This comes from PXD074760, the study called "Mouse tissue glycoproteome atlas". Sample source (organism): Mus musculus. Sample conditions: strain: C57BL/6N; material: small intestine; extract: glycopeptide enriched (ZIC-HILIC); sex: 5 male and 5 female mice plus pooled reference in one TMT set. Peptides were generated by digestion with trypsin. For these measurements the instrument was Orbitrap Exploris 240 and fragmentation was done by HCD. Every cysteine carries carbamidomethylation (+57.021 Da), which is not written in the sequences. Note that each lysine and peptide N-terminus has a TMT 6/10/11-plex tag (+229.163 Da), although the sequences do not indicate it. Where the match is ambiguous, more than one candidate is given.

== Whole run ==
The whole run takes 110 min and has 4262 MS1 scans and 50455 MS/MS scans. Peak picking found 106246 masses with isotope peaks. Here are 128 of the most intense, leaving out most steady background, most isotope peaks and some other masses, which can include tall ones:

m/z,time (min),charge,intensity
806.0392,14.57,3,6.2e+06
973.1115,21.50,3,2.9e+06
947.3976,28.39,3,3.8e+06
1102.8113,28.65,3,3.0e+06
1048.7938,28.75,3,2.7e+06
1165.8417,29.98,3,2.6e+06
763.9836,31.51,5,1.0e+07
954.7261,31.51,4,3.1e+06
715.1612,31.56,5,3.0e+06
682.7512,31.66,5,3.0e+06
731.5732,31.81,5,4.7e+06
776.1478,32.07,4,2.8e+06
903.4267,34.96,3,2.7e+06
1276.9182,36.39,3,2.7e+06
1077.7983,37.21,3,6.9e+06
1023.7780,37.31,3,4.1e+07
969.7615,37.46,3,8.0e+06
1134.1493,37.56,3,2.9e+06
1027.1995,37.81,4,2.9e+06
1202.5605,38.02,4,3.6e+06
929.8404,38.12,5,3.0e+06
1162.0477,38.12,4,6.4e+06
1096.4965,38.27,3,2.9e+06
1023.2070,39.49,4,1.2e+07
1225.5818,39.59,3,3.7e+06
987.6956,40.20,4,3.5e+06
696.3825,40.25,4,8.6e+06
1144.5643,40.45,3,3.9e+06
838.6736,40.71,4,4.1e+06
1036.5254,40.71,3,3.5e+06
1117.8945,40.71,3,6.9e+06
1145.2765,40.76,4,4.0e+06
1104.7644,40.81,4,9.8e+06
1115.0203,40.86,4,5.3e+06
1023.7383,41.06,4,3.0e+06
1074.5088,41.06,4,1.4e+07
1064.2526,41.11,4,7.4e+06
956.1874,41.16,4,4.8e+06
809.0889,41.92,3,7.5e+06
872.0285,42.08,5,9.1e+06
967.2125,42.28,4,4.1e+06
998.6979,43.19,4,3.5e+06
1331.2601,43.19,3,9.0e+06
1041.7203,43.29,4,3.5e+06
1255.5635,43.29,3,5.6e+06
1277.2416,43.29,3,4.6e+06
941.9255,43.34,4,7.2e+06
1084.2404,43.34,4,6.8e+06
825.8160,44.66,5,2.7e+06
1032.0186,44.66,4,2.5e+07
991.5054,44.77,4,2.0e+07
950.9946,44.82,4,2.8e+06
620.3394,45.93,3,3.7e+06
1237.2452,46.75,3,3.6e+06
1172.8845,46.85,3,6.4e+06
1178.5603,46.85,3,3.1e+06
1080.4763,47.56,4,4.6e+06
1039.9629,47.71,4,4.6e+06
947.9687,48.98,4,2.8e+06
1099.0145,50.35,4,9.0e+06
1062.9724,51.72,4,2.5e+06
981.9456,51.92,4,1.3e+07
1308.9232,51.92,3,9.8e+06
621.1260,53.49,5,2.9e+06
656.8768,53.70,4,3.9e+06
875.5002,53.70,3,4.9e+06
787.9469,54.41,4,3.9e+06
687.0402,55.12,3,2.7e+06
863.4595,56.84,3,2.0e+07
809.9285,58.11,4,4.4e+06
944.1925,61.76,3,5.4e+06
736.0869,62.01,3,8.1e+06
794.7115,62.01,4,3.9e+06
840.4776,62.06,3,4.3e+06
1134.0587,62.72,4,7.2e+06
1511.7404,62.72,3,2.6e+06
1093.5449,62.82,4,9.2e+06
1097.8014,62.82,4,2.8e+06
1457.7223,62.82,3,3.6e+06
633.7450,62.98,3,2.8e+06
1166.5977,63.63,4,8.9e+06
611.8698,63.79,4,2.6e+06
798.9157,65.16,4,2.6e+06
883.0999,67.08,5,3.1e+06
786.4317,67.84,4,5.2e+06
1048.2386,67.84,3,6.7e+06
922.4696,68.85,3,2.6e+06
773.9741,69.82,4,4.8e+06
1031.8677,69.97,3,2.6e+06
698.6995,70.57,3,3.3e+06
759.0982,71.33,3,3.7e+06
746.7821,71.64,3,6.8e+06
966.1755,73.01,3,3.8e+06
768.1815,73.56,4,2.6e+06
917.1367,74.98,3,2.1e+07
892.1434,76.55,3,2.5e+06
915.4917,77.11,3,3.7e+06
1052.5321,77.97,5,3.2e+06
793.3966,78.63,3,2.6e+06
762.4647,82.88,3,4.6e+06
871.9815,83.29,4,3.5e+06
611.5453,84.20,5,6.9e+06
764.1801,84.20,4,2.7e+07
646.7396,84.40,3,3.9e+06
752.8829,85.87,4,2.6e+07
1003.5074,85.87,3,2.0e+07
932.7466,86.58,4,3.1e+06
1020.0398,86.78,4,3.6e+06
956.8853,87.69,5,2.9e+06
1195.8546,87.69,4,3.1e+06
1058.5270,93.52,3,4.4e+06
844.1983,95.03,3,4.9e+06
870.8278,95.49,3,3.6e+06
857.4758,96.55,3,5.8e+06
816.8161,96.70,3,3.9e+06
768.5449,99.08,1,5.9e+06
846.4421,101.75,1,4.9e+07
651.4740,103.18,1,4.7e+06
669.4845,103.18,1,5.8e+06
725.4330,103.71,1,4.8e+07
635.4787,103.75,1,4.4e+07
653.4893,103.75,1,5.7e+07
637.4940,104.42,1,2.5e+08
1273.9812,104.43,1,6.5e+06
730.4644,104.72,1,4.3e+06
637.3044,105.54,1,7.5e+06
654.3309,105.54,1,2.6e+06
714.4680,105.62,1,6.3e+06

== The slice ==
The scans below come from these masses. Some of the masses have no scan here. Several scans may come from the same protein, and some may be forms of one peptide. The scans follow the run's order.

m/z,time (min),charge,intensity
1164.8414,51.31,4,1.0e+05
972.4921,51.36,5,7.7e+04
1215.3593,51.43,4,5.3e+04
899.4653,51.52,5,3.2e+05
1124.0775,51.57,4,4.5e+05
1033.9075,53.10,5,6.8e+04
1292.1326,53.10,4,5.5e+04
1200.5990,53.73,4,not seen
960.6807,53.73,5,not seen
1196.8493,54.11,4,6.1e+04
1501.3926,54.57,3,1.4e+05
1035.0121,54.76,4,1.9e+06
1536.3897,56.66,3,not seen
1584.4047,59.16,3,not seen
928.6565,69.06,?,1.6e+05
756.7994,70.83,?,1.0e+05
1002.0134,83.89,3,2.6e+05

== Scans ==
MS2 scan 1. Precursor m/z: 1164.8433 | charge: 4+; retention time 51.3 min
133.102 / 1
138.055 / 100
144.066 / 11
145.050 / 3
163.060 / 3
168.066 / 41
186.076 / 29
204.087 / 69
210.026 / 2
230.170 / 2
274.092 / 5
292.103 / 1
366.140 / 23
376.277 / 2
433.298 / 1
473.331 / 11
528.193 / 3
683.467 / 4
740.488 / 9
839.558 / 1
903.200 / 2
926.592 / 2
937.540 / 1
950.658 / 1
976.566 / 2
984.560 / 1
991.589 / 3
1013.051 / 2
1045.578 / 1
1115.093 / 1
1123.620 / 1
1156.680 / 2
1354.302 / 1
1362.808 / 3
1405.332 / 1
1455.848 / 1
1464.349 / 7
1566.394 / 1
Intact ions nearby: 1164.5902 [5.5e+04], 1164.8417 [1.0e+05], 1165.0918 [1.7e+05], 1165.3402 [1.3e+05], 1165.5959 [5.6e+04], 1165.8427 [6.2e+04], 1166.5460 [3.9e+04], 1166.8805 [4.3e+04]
Sequences that fit: {"KLHINYNNLTESVGPLPK with an N-glycan of about 1931 Da, composition not settled, taking the precursor as the M+1 isotope peak": "90%"}
From: Lumican (Lum, P51885)
Identified fragments:
138.055 → HexNAc fragment oxonium
144.066 → HexNAc fragment oxonium
168.066 → HexNAc-2H2O oxonium
186.076 → HexNAc-H2O oxonium
204.087 → HexNAc oxonium
230.170 → tag ion
366.140 → HexHexNAc oxonium
376.277 → y1
473.331 → y2
528.193 → Hex2HexNAc oxonium
683.467 → y4
740.488 → y5
839.558 → y6
926.592 → y7
950.658 → b4
976.566 → Y1+++
984.560 → b13-NH3++
1013.051 → y16++
1156.680 → y9
1362.808 → Y0++
1455.848 → b8
1464.349 → Y1++

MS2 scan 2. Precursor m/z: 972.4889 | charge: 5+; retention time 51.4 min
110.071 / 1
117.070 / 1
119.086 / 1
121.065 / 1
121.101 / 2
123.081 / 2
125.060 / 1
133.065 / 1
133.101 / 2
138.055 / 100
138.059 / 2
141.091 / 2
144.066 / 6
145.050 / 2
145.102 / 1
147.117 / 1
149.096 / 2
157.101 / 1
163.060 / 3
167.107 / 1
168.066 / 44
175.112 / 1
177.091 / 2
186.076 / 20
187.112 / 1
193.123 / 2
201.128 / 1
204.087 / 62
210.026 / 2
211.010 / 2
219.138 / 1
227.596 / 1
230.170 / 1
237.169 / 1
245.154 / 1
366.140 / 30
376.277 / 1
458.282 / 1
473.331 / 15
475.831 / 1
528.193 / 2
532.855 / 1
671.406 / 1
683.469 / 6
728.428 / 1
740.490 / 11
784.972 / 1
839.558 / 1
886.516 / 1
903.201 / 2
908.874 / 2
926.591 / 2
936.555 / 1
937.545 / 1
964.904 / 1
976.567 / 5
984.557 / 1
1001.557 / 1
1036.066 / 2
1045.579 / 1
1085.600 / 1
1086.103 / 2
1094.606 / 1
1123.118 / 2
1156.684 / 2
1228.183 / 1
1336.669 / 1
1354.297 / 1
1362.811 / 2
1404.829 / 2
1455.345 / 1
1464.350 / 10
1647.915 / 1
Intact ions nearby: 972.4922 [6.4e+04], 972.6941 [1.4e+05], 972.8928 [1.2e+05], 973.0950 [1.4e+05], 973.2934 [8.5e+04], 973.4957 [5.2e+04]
Sequences that fit: {"KLHINYNNLTESVGPLPK carrying about 2134 Da of N-glycan of unsettled composition": "90%"}
From: Lumican (Lum, P51885)
Identified fragments:
110.071 → imm(H)
138.055 → HexNAc fragment oxonium
144.066 → HexNAc fragment oxonium
168.066 → HexNAc-2H2O oxonium
186.076 → HexNAc-H2O oxonium
204.087 → HexNAc oxonium
230.170 → tag ion
237.169 → y2++
366.140 → HexHexNAc oxonium
376.277 → y1
473.331 → y2
475.831 → b4++
528.193 → Hex2HexNAc oxonium
532.855 → b5++
671.406 → b7++
683.469 → y4
728.428 → b8++
740.490 → y5
784.972 → b9++
839.558 → y6
908.874 → Y0+++
926.591 → y7
976.567 → Y1+++
984.557 → b13-NH3++
1156.684 → y9
1362.811 → Y0++
1464.350 → Y1++

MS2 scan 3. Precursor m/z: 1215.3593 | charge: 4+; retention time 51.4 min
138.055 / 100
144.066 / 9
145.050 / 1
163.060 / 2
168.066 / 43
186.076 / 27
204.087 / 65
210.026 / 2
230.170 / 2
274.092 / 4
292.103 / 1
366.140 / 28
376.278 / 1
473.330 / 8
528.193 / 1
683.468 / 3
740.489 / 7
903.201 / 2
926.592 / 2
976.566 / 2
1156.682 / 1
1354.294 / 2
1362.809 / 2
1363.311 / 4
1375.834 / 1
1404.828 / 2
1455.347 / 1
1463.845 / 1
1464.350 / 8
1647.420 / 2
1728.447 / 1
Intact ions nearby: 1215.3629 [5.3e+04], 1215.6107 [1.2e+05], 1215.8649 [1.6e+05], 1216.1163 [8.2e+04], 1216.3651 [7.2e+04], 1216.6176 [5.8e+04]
Sequences that fit: {"KLHINYNNLTESVGPLPK plus an N-glycan near 2134 Da; its composition is open": "90%"}
From: Lumican (Lum, P51885)
Identified fragments:
138.055 → HexNAc fragment oxonium
144.066 → HexNAc fragment oxonium
168.066 → HexNAc-2H2O oxonium
186.076 → HexNAc-H2O oxonium
204.087 → HexNAc oxonium
230.170 → tag ion
366.140 → HexHexNAc oxonium
376.278 → y1
473.330 → y2
528.193 → Hex2HexNAc oxonium
683.468 → y4
740.489 → y5
926.592 → y7
976.566 → Y1+++
1156.682 → y9
1362.809 → Y0++
1363.311 → Y0++ isotope
1464.350 → Y1++

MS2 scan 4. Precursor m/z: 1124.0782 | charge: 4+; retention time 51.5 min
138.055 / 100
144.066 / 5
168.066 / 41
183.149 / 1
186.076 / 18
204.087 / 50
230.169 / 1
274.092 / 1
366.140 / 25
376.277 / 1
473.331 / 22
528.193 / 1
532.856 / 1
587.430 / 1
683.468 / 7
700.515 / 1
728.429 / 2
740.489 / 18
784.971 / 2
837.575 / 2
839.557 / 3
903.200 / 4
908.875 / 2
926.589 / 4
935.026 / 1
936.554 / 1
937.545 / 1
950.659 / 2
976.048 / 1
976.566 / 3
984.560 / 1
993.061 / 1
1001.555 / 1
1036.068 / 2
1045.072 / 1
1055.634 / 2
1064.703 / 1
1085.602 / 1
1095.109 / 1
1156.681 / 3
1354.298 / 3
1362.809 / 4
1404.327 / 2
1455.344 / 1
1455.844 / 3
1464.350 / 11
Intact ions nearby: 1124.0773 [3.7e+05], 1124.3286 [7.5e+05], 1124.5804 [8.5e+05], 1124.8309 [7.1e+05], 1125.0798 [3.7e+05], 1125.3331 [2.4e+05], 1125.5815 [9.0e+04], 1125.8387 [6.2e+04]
Sequences that fit: {"KLHINYNNLTESVGPLPK plus an N-glycan near 1769 Da; its composition is open": "90%"}
From: Lumican (Lum, P51885)
Identified fragments:
138.055 → HexNAc fragment oxonium
144.066 → HexNAc fragment oxonium
168.066 → HexNAc-2H2O oxonium
186.076 → HexNAc-H2O oxonium
204.087 → HexNAc oxonium
230.169 → tag ion
366.140 → HexHexNAc oxonium
376.277 → y1
473.331 → y2
528.193 → Hex2HexNAc oxonium
532.856 → b5++
587.430 → b1
683.468 → y4
700.515 → b2
728.429 → b8++
740.489 → y5
784.971 → b9++
837.575 → b3
839.557 → y6
908.875 → Y0+++
926.589 → y7
935.026 → b12-NH3++
950.659 → b4
976.566 → Y1+++
984.560 → b13-NH3++
993.061 → b13++
1055.634 → y8
1064.703 → b5
1156.681 → y9
1362.809 → Y0++
1455.844 → b8
1464.350 → Y1++

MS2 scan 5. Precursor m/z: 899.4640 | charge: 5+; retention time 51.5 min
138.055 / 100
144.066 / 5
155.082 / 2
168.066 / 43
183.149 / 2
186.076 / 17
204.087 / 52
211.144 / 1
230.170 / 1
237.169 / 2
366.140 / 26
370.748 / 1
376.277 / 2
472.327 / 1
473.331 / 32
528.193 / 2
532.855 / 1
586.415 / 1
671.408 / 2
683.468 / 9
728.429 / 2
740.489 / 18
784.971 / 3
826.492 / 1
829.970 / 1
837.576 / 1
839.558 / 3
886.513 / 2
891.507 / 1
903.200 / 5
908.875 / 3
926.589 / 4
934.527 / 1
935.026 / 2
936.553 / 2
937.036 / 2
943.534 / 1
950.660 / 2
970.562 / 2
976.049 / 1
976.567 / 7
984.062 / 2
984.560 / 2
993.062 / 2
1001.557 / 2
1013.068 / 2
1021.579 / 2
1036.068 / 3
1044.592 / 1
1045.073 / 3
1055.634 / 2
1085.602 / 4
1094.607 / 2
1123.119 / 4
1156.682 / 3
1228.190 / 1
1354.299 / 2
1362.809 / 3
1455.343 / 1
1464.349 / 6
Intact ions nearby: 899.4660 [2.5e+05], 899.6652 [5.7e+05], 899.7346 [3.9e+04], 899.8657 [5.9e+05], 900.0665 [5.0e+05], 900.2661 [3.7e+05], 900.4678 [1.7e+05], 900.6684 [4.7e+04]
Sequences that fit: {"KLHINYNNLTESVGPLPK with an N-glycan of about 1769 Da, composition not settled": "90%"}
From: Lumican (Lum, P51885)
Identified fragments:
138.055 → HexNAc fragment oxonium
144.066 → HexNAc fragment oxonium
155.082 → internal-GP
168.066 → HexNAc-2H2O oxonium
183.149 → internal-PL-CO
186.076 → HexNAc-H2O oxonium
204.087 → HexNAc oxonium
211.144 → internal-PL
230.170 → tag ion
237.169 → y2++
366.140 → HexHexNAc oxonium
370.748 → y5++
376.277 → y1
473.331 → y2
528.193 → Hex2HexNAc oxonium
532.855 → b5++
586.415 → y3
671.408 → b7++
683.468 → y4
728.429 → b8++
740.489 → y5
784.971 → b9++
826.492 → b10-H2O++
837.576 → b3
839.558 → y6
891.507 → b11-NH3++
908.875 → Y0+++
926.589 → y7
934.527 → b12-H2O++
935.026 → b12-NH3++
943.534 → b12++
950.660 → b4
976.567 → Y1+++
984.062 → b13-H2O++
984.560 → b13-NH3++
993.062 → b13++
1021.579 → b14++
1055.634 → y8
1156.682 → y9
1362.809 → Y0++
1464.349 → Y1++

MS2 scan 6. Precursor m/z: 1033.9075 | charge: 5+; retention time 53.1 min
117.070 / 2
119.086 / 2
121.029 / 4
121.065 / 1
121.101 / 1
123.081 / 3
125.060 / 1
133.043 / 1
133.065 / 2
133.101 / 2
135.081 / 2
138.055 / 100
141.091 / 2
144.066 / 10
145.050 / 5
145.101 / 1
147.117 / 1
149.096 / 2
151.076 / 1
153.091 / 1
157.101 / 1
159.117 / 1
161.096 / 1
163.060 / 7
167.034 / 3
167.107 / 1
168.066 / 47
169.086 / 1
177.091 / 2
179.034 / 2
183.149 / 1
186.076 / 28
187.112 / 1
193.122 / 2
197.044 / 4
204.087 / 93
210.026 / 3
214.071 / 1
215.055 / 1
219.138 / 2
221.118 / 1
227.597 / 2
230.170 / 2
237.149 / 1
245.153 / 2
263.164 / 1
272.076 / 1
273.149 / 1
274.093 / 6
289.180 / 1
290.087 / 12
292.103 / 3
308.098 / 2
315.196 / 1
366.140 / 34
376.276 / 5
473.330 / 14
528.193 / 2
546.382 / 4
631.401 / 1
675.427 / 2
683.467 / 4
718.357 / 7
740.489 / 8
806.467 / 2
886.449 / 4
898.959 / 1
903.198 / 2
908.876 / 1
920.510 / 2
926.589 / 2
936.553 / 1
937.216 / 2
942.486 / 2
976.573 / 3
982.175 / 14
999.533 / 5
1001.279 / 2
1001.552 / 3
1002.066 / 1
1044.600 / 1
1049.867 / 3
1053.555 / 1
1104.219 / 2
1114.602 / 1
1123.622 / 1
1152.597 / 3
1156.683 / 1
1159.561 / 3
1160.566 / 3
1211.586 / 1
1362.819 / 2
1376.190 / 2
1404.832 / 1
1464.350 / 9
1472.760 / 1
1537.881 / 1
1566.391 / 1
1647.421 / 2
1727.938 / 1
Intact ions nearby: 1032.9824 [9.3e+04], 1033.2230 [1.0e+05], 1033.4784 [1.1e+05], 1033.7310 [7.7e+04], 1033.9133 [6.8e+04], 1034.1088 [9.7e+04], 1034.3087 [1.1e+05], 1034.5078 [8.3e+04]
Sequences that fit: {"KLHINYNNLTESVGPLPK carrying about 2441 Da of N-glycan of unsettled composition": "90%"}
From: Lumican (Lum, P51885)
Identified fragments:
138.055 → HexNAc fragment oxonium
144.066 → HexNAc fragment oxonium
168.066 → HexNAc-2H2O oxonium
186.076 → HexNAc-H2O oxonium
204.087 → HexNAc oxonium
230.170 → tag ion
274.093 → NeuAc-H2O oxonium
292.103 → NeuAc oxonium
366.140 → HexHexNAc oxonium
376.276 → y1
473.330 → y2
528.193 → Hex2HexNAc oxonium
683.467 → y4
740.489 → y5
908.876 → Y0+++
926.589 → y7
976.573 → Y1+++
1156.683 → y9
1362.819 → Y0++
1464.350 → Y1++
1727.938 → Y4++

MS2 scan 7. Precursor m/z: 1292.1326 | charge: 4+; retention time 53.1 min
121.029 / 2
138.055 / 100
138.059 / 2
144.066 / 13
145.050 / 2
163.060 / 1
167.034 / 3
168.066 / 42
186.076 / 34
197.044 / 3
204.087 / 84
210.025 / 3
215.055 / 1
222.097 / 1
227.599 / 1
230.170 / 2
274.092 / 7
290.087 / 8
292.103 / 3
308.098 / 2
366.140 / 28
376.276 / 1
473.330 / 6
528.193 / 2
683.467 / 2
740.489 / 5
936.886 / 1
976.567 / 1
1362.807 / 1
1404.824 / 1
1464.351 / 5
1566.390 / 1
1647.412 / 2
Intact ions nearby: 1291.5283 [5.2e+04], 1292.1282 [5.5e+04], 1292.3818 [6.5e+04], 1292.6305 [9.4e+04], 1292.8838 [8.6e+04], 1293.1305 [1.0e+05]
Sequences that fit: {"KLHINYNNLTESVGPLPK carrying about 2441 Da of N-glycan of unsettled composition": "90%"}
From: Lumican (Lum, P51885)
Identified fragments:
138.055 → HexNAc fragment oxonium
144.066 → HexNAc fragment oxonium
168.066 → HexNAc-2H2O oxonium
186.076 → HexNAc-H2O oxonium
204.087 → HexNAc oxonium
230.170 → tag ion
274.092 → NeuAc-H2O oxonium
292.103 → NeuAc oxonium
366.140 → HexHexNAc oxonium
376.276 → y1
473.330 → y2
528.193 → Hex2HexNAc oxonium
683.467 → y4
740.489 → y5
976.567 → Y1+++
1362.807 → Y0++
1464.351 → Y1++

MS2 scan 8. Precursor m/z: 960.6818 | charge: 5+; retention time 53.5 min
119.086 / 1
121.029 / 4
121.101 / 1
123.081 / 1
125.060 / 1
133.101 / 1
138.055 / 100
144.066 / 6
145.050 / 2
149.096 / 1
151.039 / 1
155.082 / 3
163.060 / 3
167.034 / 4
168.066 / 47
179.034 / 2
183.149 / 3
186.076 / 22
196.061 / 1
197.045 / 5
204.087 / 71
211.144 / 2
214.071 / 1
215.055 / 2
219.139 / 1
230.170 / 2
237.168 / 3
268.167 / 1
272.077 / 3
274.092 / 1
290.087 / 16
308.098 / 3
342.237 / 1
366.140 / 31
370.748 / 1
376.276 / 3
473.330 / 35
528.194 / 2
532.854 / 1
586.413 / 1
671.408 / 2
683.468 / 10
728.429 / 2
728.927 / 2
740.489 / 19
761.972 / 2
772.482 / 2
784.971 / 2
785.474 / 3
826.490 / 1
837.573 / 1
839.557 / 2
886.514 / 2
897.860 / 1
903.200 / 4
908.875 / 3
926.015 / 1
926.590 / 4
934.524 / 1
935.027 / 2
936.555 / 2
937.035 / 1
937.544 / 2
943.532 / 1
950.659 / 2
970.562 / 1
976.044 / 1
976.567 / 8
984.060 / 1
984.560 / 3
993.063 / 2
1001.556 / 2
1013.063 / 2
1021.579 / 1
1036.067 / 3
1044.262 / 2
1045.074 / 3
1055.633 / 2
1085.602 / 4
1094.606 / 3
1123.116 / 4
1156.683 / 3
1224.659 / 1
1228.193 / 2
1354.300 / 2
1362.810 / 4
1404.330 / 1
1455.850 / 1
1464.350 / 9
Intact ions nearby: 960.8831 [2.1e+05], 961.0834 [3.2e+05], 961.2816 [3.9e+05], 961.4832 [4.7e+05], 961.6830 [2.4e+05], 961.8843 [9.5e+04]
Sequences that fit: {"KLHINYNNLTESVGPLPK carrying about 2075 Da of N-glycan of unsettled composition": "90%"}
From: Lumican (Lum, P51885)
Identified fragments:
138.055 → HexNAc fragment oxonium
144.066 → HexNAc fragment oxonium
155.082 → internal-GP
168.066 → HexNAc-2H2O oxonium
183.149 → internal-PL-CO
186.076 → HexNAc-H2O oxonium
204.087 → HexNAc oxonium
211.144 → internal-PL
230.170 → tag ion
237.168 → y2++
268.167 → internal-GPL
290.087 → NeuGc-H2O oxonium
308.098 → NeuGc oxonium
342.237 → y4++
366.140 → HexHexNAc oxonium
370.748 → y5++
376.276 → y1
473.330 → y2
528.194 → Hex2HexNAc oxonium
532.854 → b5++
586.413 → y3
671.408 → b7++
683.468 → y4
728.429 → b8++
728.927 → b8++ isotope
740.489 → y5
784.971 → b9++
785.474 → b9++ isotope
826.490 → b10-H2O++
837.573 → b3
839.557 → y6
908.875 → Y0+++
926.590 → y7
934.524 → b12-H2O++
935.027 → b12-NH3++
943.532 → b12++
950.659 → b4
976.567 → Y1+++
984.060 → b13-H2O++
984.560 → b13-NH3++
993.063 → b13++
1013.063 → y16++
1021.579 → b14++
1044.262 → Y2+++
1055.633 → y8
1156.683 → y9
1362.810 → Y0++
1455.850 → b8
1464.350 → Y1++

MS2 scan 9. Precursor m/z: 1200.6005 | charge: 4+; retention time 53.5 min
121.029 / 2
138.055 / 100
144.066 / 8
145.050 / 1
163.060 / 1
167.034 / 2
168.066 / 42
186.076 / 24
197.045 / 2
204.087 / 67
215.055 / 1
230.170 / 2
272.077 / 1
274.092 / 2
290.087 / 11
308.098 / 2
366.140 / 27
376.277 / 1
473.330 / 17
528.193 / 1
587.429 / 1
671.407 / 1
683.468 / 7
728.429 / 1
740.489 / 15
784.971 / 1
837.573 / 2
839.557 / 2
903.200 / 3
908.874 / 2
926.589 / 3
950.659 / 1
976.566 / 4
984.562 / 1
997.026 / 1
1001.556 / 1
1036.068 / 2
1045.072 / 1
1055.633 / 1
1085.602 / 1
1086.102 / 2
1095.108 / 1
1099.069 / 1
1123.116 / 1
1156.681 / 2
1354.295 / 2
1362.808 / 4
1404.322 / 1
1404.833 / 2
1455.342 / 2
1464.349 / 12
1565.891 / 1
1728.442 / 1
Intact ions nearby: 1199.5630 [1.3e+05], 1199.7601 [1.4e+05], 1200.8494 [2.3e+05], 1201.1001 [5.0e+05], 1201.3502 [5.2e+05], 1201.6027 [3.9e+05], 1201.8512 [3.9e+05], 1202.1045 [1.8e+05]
Sequences that fit: {"KLHINYNNLTESVGPLPK carrying about 2075 Da of N-glycan of unsettled composition": "90%"}
From: Lumican (Lum, P51885)
Identified fragments:
138.055 → HexNAc fragment oxonium
144.066 → HexNAc fragment oxonium
168.066 → HexNAc-2H2O oxonium
186.076 → HexNAc-H2O oxonium
204.087 → HexNAc oxonium
230.170 → tag ion
290.087 → NeuGc-H2O oxonium
308.098 → NeuGc oxonium
366.140 → HexHexNAc oxonium
376.277 → y1
473.330 → y2
528.193 → Hex2HexNAc oxonium
587.429 → b1
671.407 → b7++
683.468 → y4
728.429 → b8++
740.489 → y5
784.971 → b9++
837.573 → b3
839.557 → y6
908.874 → Y0+++
926.589 → y7
950.659 → b4
976.566 → Y1+++
984.562 → b13-NH3++
1055.633 → y8
1156.681 → y9
1362.808 → Y0++
1464.349 → Y1++
1565.891 → Y2++

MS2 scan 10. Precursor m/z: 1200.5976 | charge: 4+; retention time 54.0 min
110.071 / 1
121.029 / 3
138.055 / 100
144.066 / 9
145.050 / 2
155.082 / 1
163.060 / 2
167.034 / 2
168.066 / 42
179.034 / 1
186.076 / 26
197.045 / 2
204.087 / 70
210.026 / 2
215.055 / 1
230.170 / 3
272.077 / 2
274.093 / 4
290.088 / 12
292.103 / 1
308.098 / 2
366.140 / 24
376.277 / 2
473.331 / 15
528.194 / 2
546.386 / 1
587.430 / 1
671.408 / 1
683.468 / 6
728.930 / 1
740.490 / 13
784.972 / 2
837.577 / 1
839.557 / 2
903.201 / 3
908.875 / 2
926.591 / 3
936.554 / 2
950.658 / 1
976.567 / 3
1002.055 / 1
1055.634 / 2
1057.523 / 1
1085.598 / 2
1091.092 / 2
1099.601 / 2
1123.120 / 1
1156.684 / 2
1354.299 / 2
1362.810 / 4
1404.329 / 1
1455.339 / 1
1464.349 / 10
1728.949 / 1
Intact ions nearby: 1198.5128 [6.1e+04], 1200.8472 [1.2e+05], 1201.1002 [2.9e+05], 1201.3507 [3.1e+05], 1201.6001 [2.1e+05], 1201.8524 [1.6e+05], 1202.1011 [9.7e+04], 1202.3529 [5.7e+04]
Sequences that fit: {"KLHINYNNLTESVGPLPK with an N-glycan of about 2075 Da, composition not settled": "90%"}
From: Lumican (Lum, P51885)
Identified fragments:
110.071 → imm(H)
138.055 → HexNAc fragment oxonium
144.066 → HexNAc fragment oxonium
155.082 → internal-GP
168.066 → HexNAc-2H2O oxonium
186.076 → HexNAc-H2O oxonium
204.087 → HexNAc oxonium
230.170 → tag ion
290.088 → NeuGc-H2O oxonium
308.098 → NeuGc oxonium
366.140 → HexHexNAc oxonium
376.277 → y1
473.331 → y2
528.194 → Hex2HexNAc oxonium
587.430 → b1
671.408 → b7++
683.468 → y4
740.490 → y5
784.972 → b9++
837.577 → b3
839.557 → y6
908.875 → Y0+++
926.591 → y7
950.658 → b4
976.567 → Y1+++
1055.634 → y8
1156.684 → y9
1362.810 → Y0++
1464.349 → Y1++

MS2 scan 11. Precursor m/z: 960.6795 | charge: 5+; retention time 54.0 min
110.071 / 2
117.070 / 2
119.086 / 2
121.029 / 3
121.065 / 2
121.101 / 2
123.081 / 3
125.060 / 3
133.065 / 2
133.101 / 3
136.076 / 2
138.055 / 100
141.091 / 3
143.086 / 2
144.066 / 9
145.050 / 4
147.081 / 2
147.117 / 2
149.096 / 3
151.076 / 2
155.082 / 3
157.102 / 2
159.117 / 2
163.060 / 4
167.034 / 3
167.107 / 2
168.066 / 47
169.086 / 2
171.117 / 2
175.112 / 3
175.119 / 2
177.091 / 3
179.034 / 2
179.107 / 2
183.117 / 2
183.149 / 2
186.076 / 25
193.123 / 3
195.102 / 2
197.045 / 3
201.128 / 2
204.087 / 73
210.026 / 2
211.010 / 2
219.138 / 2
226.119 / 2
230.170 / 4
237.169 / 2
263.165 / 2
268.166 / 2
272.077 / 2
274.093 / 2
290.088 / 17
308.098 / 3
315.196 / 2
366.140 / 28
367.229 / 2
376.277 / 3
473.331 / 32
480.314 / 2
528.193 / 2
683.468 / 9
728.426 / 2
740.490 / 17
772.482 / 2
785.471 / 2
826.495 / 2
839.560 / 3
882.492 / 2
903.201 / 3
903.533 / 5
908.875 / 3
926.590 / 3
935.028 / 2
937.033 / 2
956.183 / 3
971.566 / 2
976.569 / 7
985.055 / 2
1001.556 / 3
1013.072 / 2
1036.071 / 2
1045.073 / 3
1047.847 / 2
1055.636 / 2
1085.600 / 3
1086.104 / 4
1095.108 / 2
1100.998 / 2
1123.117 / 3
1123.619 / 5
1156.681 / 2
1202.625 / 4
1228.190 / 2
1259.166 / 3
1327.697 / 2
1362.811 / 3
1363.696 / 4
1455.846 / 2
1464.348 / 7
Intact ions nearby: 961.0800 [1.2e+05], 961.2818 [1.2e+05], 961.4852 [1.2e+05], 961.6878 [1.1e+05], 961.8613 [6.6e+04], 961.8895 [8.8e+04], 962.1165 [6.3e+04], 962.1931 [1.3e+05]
Sequences that fit: {"KLHINYNNLTESVGPLPK, glycosylated (about 2075 Da of glycan, composition uncertain)": "90%"}
From: Lumican (Lum, P51885)
Identified fragments:
110.071 → imm(H)
136.076 → imm(Y)
138.055 → HexNAc fragment oxonium
144.066 → HexNAc fragment oxonium
155.082 → internal-GP
168.066 → HexNAc-2H2O oxonium
186.076 → HexNAc-H2O oxonium
204.087 → HexNAc oxonium
230.170 → tag ion
237.169 → y2++
268.166 → internal-GPL
290.088 → NeuGc-H2O oxonium
308.098 → NeuGc oxonium
366.140 → HexHexNAc oxonium
376.277 → y1
473.331 → y2
528.193 → Hex2HexNAc oxonium
683.468 → y4
728.426 → b8++
740.490 → y5
826.495 → b10-H2O++
839.560 → y6
908.875 → Y0+++
926.590 → y7
935.028 → b12-NH3++
976.569 → Y1+++
1013.072 → b14-NH3++
1055.636 → y8
1156.681 → y9
1362.811 → Y0++
1455.846 → b8
1464.348 → Y1++

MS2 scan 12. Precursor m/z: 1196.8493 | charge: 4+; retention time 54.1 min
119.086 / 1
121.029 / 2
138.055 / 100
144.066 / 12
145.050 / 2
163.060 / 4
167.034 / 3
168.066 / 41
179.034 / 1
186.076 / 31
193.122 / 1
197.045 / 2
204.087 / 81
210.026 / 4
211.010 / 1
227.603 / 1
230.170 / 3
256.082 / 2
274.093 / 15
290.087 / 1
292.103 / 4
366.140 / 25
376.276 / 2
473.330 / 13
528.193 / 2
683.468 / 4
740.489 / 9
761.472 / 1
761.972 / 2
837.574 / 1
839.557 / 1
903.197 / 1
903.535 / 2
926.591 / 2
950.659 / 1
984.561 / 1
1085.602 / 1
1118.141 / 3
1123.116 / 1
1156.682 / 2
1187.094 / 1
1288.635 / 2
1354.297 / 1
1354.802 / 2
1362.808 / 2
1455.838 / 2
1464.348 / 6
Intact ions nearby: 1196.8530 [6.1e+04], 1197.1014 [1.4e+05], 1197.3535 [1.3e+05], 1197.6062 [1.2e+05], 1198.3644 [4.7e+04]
Sequences that fit: {"KLHINYNNLTESVGPLPK plus an N-glycan near 2060 Da; its composition is open": "90%"}
From: Lumican (Lum, P51885)
Identified fragments:
138.055 → HexNAc fragment oxonium
144.066 → HexNAc fragment oxonium
168.066 → HexNAc-2H2O oxonium
186.076 → HexNAc-H2O oxonium
204.087 → HexNAc oxonium
230.170 → tag ion
274.093 → NeuAc-H2O oxonium
292.103 → NeuAc oxonium
366.140 → HexHexNAc oxonium
376.276 → y1
473.330 → y2
528.193 → Hex2HexNAc oxonium
683.468 → y4
740.489 → y5
837.574 → b3
839.557 → y6
926.591 → y7
950.659 → b4
984.561 → b13-NH3++
1118.141 → b16-NH3++
1156.682 → y9
1362.808 → Y0++
1464.348 → Y1++

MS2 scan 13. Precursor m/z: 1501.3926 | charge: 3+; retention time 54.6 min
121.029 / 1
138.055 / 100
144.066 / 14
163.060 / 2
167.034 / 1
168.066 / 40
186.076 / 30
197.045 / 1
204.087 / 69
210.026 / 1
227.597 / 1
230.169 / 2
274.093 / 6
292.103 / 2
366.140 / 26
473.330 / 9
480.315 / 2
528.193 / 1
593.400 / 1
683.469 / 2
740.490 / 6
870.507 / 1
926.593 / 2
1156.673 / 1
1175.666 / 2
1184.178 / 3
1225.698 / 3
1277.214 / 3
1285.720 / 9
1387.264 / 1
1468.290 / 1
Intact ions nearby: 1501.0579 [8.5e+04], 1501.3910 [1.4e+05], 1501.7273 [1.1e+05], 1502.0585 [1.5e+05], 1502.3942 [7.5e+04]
Sequences that fit: {"LHINYNNLTESVGPLPK, glycosylated (about 2134 Da of glycan, composition uncertain), taking the precursor as the M+1 isotope peak": "90%"}
From: Lumican (Lum, P51885)
Identified fragments:
138.055 → HexNAc fragment oxonium
144.066 → HexNAc fragment oxonium
168.066 → HexNAc-2H2O oxonium
186.076 → HexNAc-H2O oxonium
204.087 → HexNAc oxonium
230.169 → tag ion
366.140 → HexHexNAc oxonium
473.330 → y2
480.315 → b2
528.193 → Hex2HexNAc oxonium
593.400 → b3
683.469 → y4
740.490 → y5
870.507 → b5
926.593 → y7
1156.673 → y9
1184.178 → Y0++
1285.720 → Y1++
1387.264 → Y2++
1468.290 → Y3++

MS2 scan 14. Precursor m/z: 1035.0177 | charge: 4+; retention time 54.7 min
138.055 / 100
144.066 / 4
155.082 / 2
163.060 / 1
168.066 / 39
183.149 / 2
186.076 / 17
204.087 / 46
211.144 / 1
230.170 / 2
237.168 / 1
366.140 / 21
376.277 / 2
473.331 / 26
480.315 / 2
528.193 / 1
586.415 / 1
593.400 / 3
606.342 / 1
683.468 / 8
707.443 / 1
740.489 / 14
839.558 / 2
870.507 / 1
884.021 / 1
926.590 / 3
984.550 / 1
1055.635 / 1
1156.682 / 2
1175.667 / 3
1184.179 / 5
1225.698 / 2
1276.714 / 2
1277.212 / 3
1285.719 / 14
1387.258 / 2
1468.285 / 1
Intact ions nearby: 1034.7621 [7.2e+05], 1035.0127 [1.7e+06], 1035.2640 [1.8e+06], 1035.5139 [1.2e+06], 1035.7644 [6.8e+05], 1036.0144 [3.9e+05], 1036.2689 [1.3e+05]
Sequences that fit: {"LHINYNNLTESVGPLPK carrying about 1769 Da of N-glycan of unsettled composition, taking the precursor as the M+1 isotope peak": "90%"}
From: Lumican (Lum, P51885)
Identified fragments:
138.055 → HexNAc fragment oxonium
144.066 → HexNAc fragment oxonium
155.082 → internal-GP
168.066 → HexNAc-2H2O oxonium
183.149 → internal-PL-CO
186.076 → HexNAc-H2O oxonium
204.087 → HexNAc oxonium
211.144 → internal-PL
230.170 → tag ion
237.168 → y2++
366.140 → HexHexNAc oxonium
376.277 → y1
473.331 → y2
480.315 → b2
528.193 → Hex2HexNAc oxonium
586.415 → y3
593.400 → b3
606.342 → b8++
683.468 → y4
707.443 → b4
740.489 → y5
839.558 → y6
870.507 → b5
926.590 → y7
984.550 → b6
1055.635 → y8
1156.682 → y9
1184.179 → Y0++
1285.719 → Y1++
1387.258 → Y2++
1468.285 → Y3++

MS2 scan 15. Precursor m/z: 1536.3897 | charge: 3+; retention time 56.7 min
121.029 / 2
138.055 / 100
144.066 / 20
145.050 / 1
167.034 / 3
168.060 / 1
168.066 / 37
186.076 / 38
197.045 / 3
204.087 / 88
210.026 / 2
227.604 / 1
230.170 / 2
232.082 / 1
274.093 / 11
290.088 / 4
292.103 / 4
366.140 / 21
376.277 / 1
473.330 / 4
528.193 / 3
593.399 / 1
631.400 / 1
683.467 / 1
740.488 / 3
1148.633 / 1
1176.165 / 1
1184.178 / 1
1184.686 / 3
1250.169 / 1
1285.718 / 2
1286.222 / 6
Sequences that fit: {"LHINYNN(HexNAc4Hex7NeuAc1)LTESVGPLPK selected as M+2": "90%"}
From: Lumican (Lum, P51885)
Identified fragments:
138.055 → HexNAc fragment oxonium
144.066 → HexNAc fragment oxonium
168.066 → HexNAc-2H2O oxonium
186.076 → HexNAc-H2O oxonium
204.087 → HexNAc oxonium
230.170 → tag ion
274.093 → NeuAc-H2O oxonium
292.103 → NeuAc oxonium
366.140 → HexHexNAc oxonium
376.277 → y1
473.330 → y2
528.193 → Hex2HexNAc oxonium
593.399 → b3
683.467 → y4
740.488 → y5
1184.178 → Y0++
1184.686 → Y0++ isotope
1285.718 → Y1++
1286.222 → Y1++ isotope

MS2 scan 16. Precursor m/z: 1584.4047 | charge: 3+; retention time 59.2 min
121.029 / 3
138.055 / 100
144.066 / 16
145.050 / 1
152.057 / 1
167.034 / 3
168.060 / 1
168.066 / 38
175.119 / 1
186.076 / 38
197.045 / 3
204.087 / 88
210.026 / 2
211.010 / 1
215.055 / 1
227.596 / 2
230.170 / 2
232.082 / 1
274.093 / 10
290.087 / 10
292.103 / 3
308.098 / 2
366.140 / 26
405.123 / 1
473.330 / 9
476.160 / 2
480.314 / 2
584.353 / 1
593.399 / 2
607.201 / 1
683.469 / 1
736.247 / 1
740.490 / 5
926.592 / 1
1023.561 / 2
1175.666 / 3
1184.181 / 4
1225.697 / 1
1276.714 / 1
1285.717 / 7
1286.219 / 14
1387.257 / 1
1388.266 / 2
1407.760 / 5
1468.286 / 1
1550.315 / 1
Sequences that fit: {"LHINYNN(HexNAc4Hex6NeuAc1NeuGc1)LTESVGPLPK selected as M+1": "90%"}
From: Lumican (Lum, P51885)
Identified fragments:
138.055 → HexNAc fragment oxonium
144.066 → HexNAc fragment oxonium
168.066 → HexNAc-2H2O oxonium
186.076 → HexNAc-H2O oxonium
204.087 → HexNAc oxonium
230.170 → tag ion
274.093 → NeuAc-H2O oxonium
290.087 → NeuGc-H2O oxonium
292.103 → NeuAc oxonium
308.098 → NeuGc oxonium
366.140 → HexHexNAc oxonium
473.330 → y2
480.314 → b2
593.399 → b3
683.469 → y4
740.490 → y5
926.592 → y7
1184.181 → Y0++
1285.717 → Y1++
1286.219 → Y1++ isotope
1387.257 → Y2++
1468.286 → Y3++

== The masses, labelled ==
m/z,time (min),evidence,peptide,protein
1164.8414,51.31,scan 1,"KLHINYNNLTESVGPLPK plus an N-glycan near 1931 Da; its composition is open, taking the precursor as the M+1 isotope peak",Lum
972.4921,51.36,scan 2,KLHINYNNLTESVGPLPK carrying about 2134 Da of N-glycan of unsettled composition,Lum
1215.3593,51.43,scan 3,"KLHINYNNLTESVGPLPK, glycosylated (about 2134 Da of glycan, composition uncertain)",Lum
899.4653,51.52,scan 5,KLHINYNNLTESVGPLPK carrying about 1769 Da of N-glycan of unsettled composition,Lum
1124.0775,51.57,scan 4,"KLHINYNNLTESVGPLPK, glycosylated (about 1769 Da of glycan, composition uncertain)",Lum
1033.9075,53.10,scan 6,KLHINYNNLTESVGPLPK plus an N-glycan near 2441 Da; its composition is open,Lum
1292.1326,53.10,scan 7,"KLHINYNNLTESVGPLPK, glycosylated (about 2441 Da of glycan, composition uncertain)",Lum
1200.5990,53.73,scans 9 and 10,"KLHINYNNLTESVGPLPK, glycosylated (about 2075 Da of glycan, composition uncertain)",Lum
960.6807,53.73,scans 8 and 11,"KLHINYNNLTESVGPLPK with an N-glycan of about 2075 Da, composition not settled",Lum
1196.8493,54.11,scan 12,KLHINYNNLTESVGPLPK carrying about 2060 Da of N-glycan of unsettled composition,Lum
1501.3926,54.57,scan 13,"LHINYNNLTESVGPLPK, glycosylated (about 2134 Da of glycan, composition uncertain), taking the precursor as the M+1 isotope peak",Lum
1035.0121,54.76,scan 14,"LHINYNNLTESVGPLPK plus an N-glycan near 1769 Da; its composition is open, taking the precursor as the M+1 isotope peak",Lum
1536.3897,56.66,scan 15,LHINYNN(HexNAc4Hex7NeuAc1)LTESVGPLPK selected as M+2,Lum
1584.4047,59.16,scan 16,LHINYNN(HexNAc4Hex6NeuAc1NeuGc1)LTESVGPLPK selected as M+1,Lum
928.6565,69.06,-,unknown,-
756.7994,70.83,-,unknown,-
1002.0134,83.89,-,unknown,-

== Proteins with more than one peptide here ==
- Scans 1, 2, 3, 4, 5, 6, 7, 8, 9, 10, 11, 12, 13, 14, 15 and 16: 2 peptides of Lumican (Lum, P51885). These scans cover residues 120-137 of its 338 residues.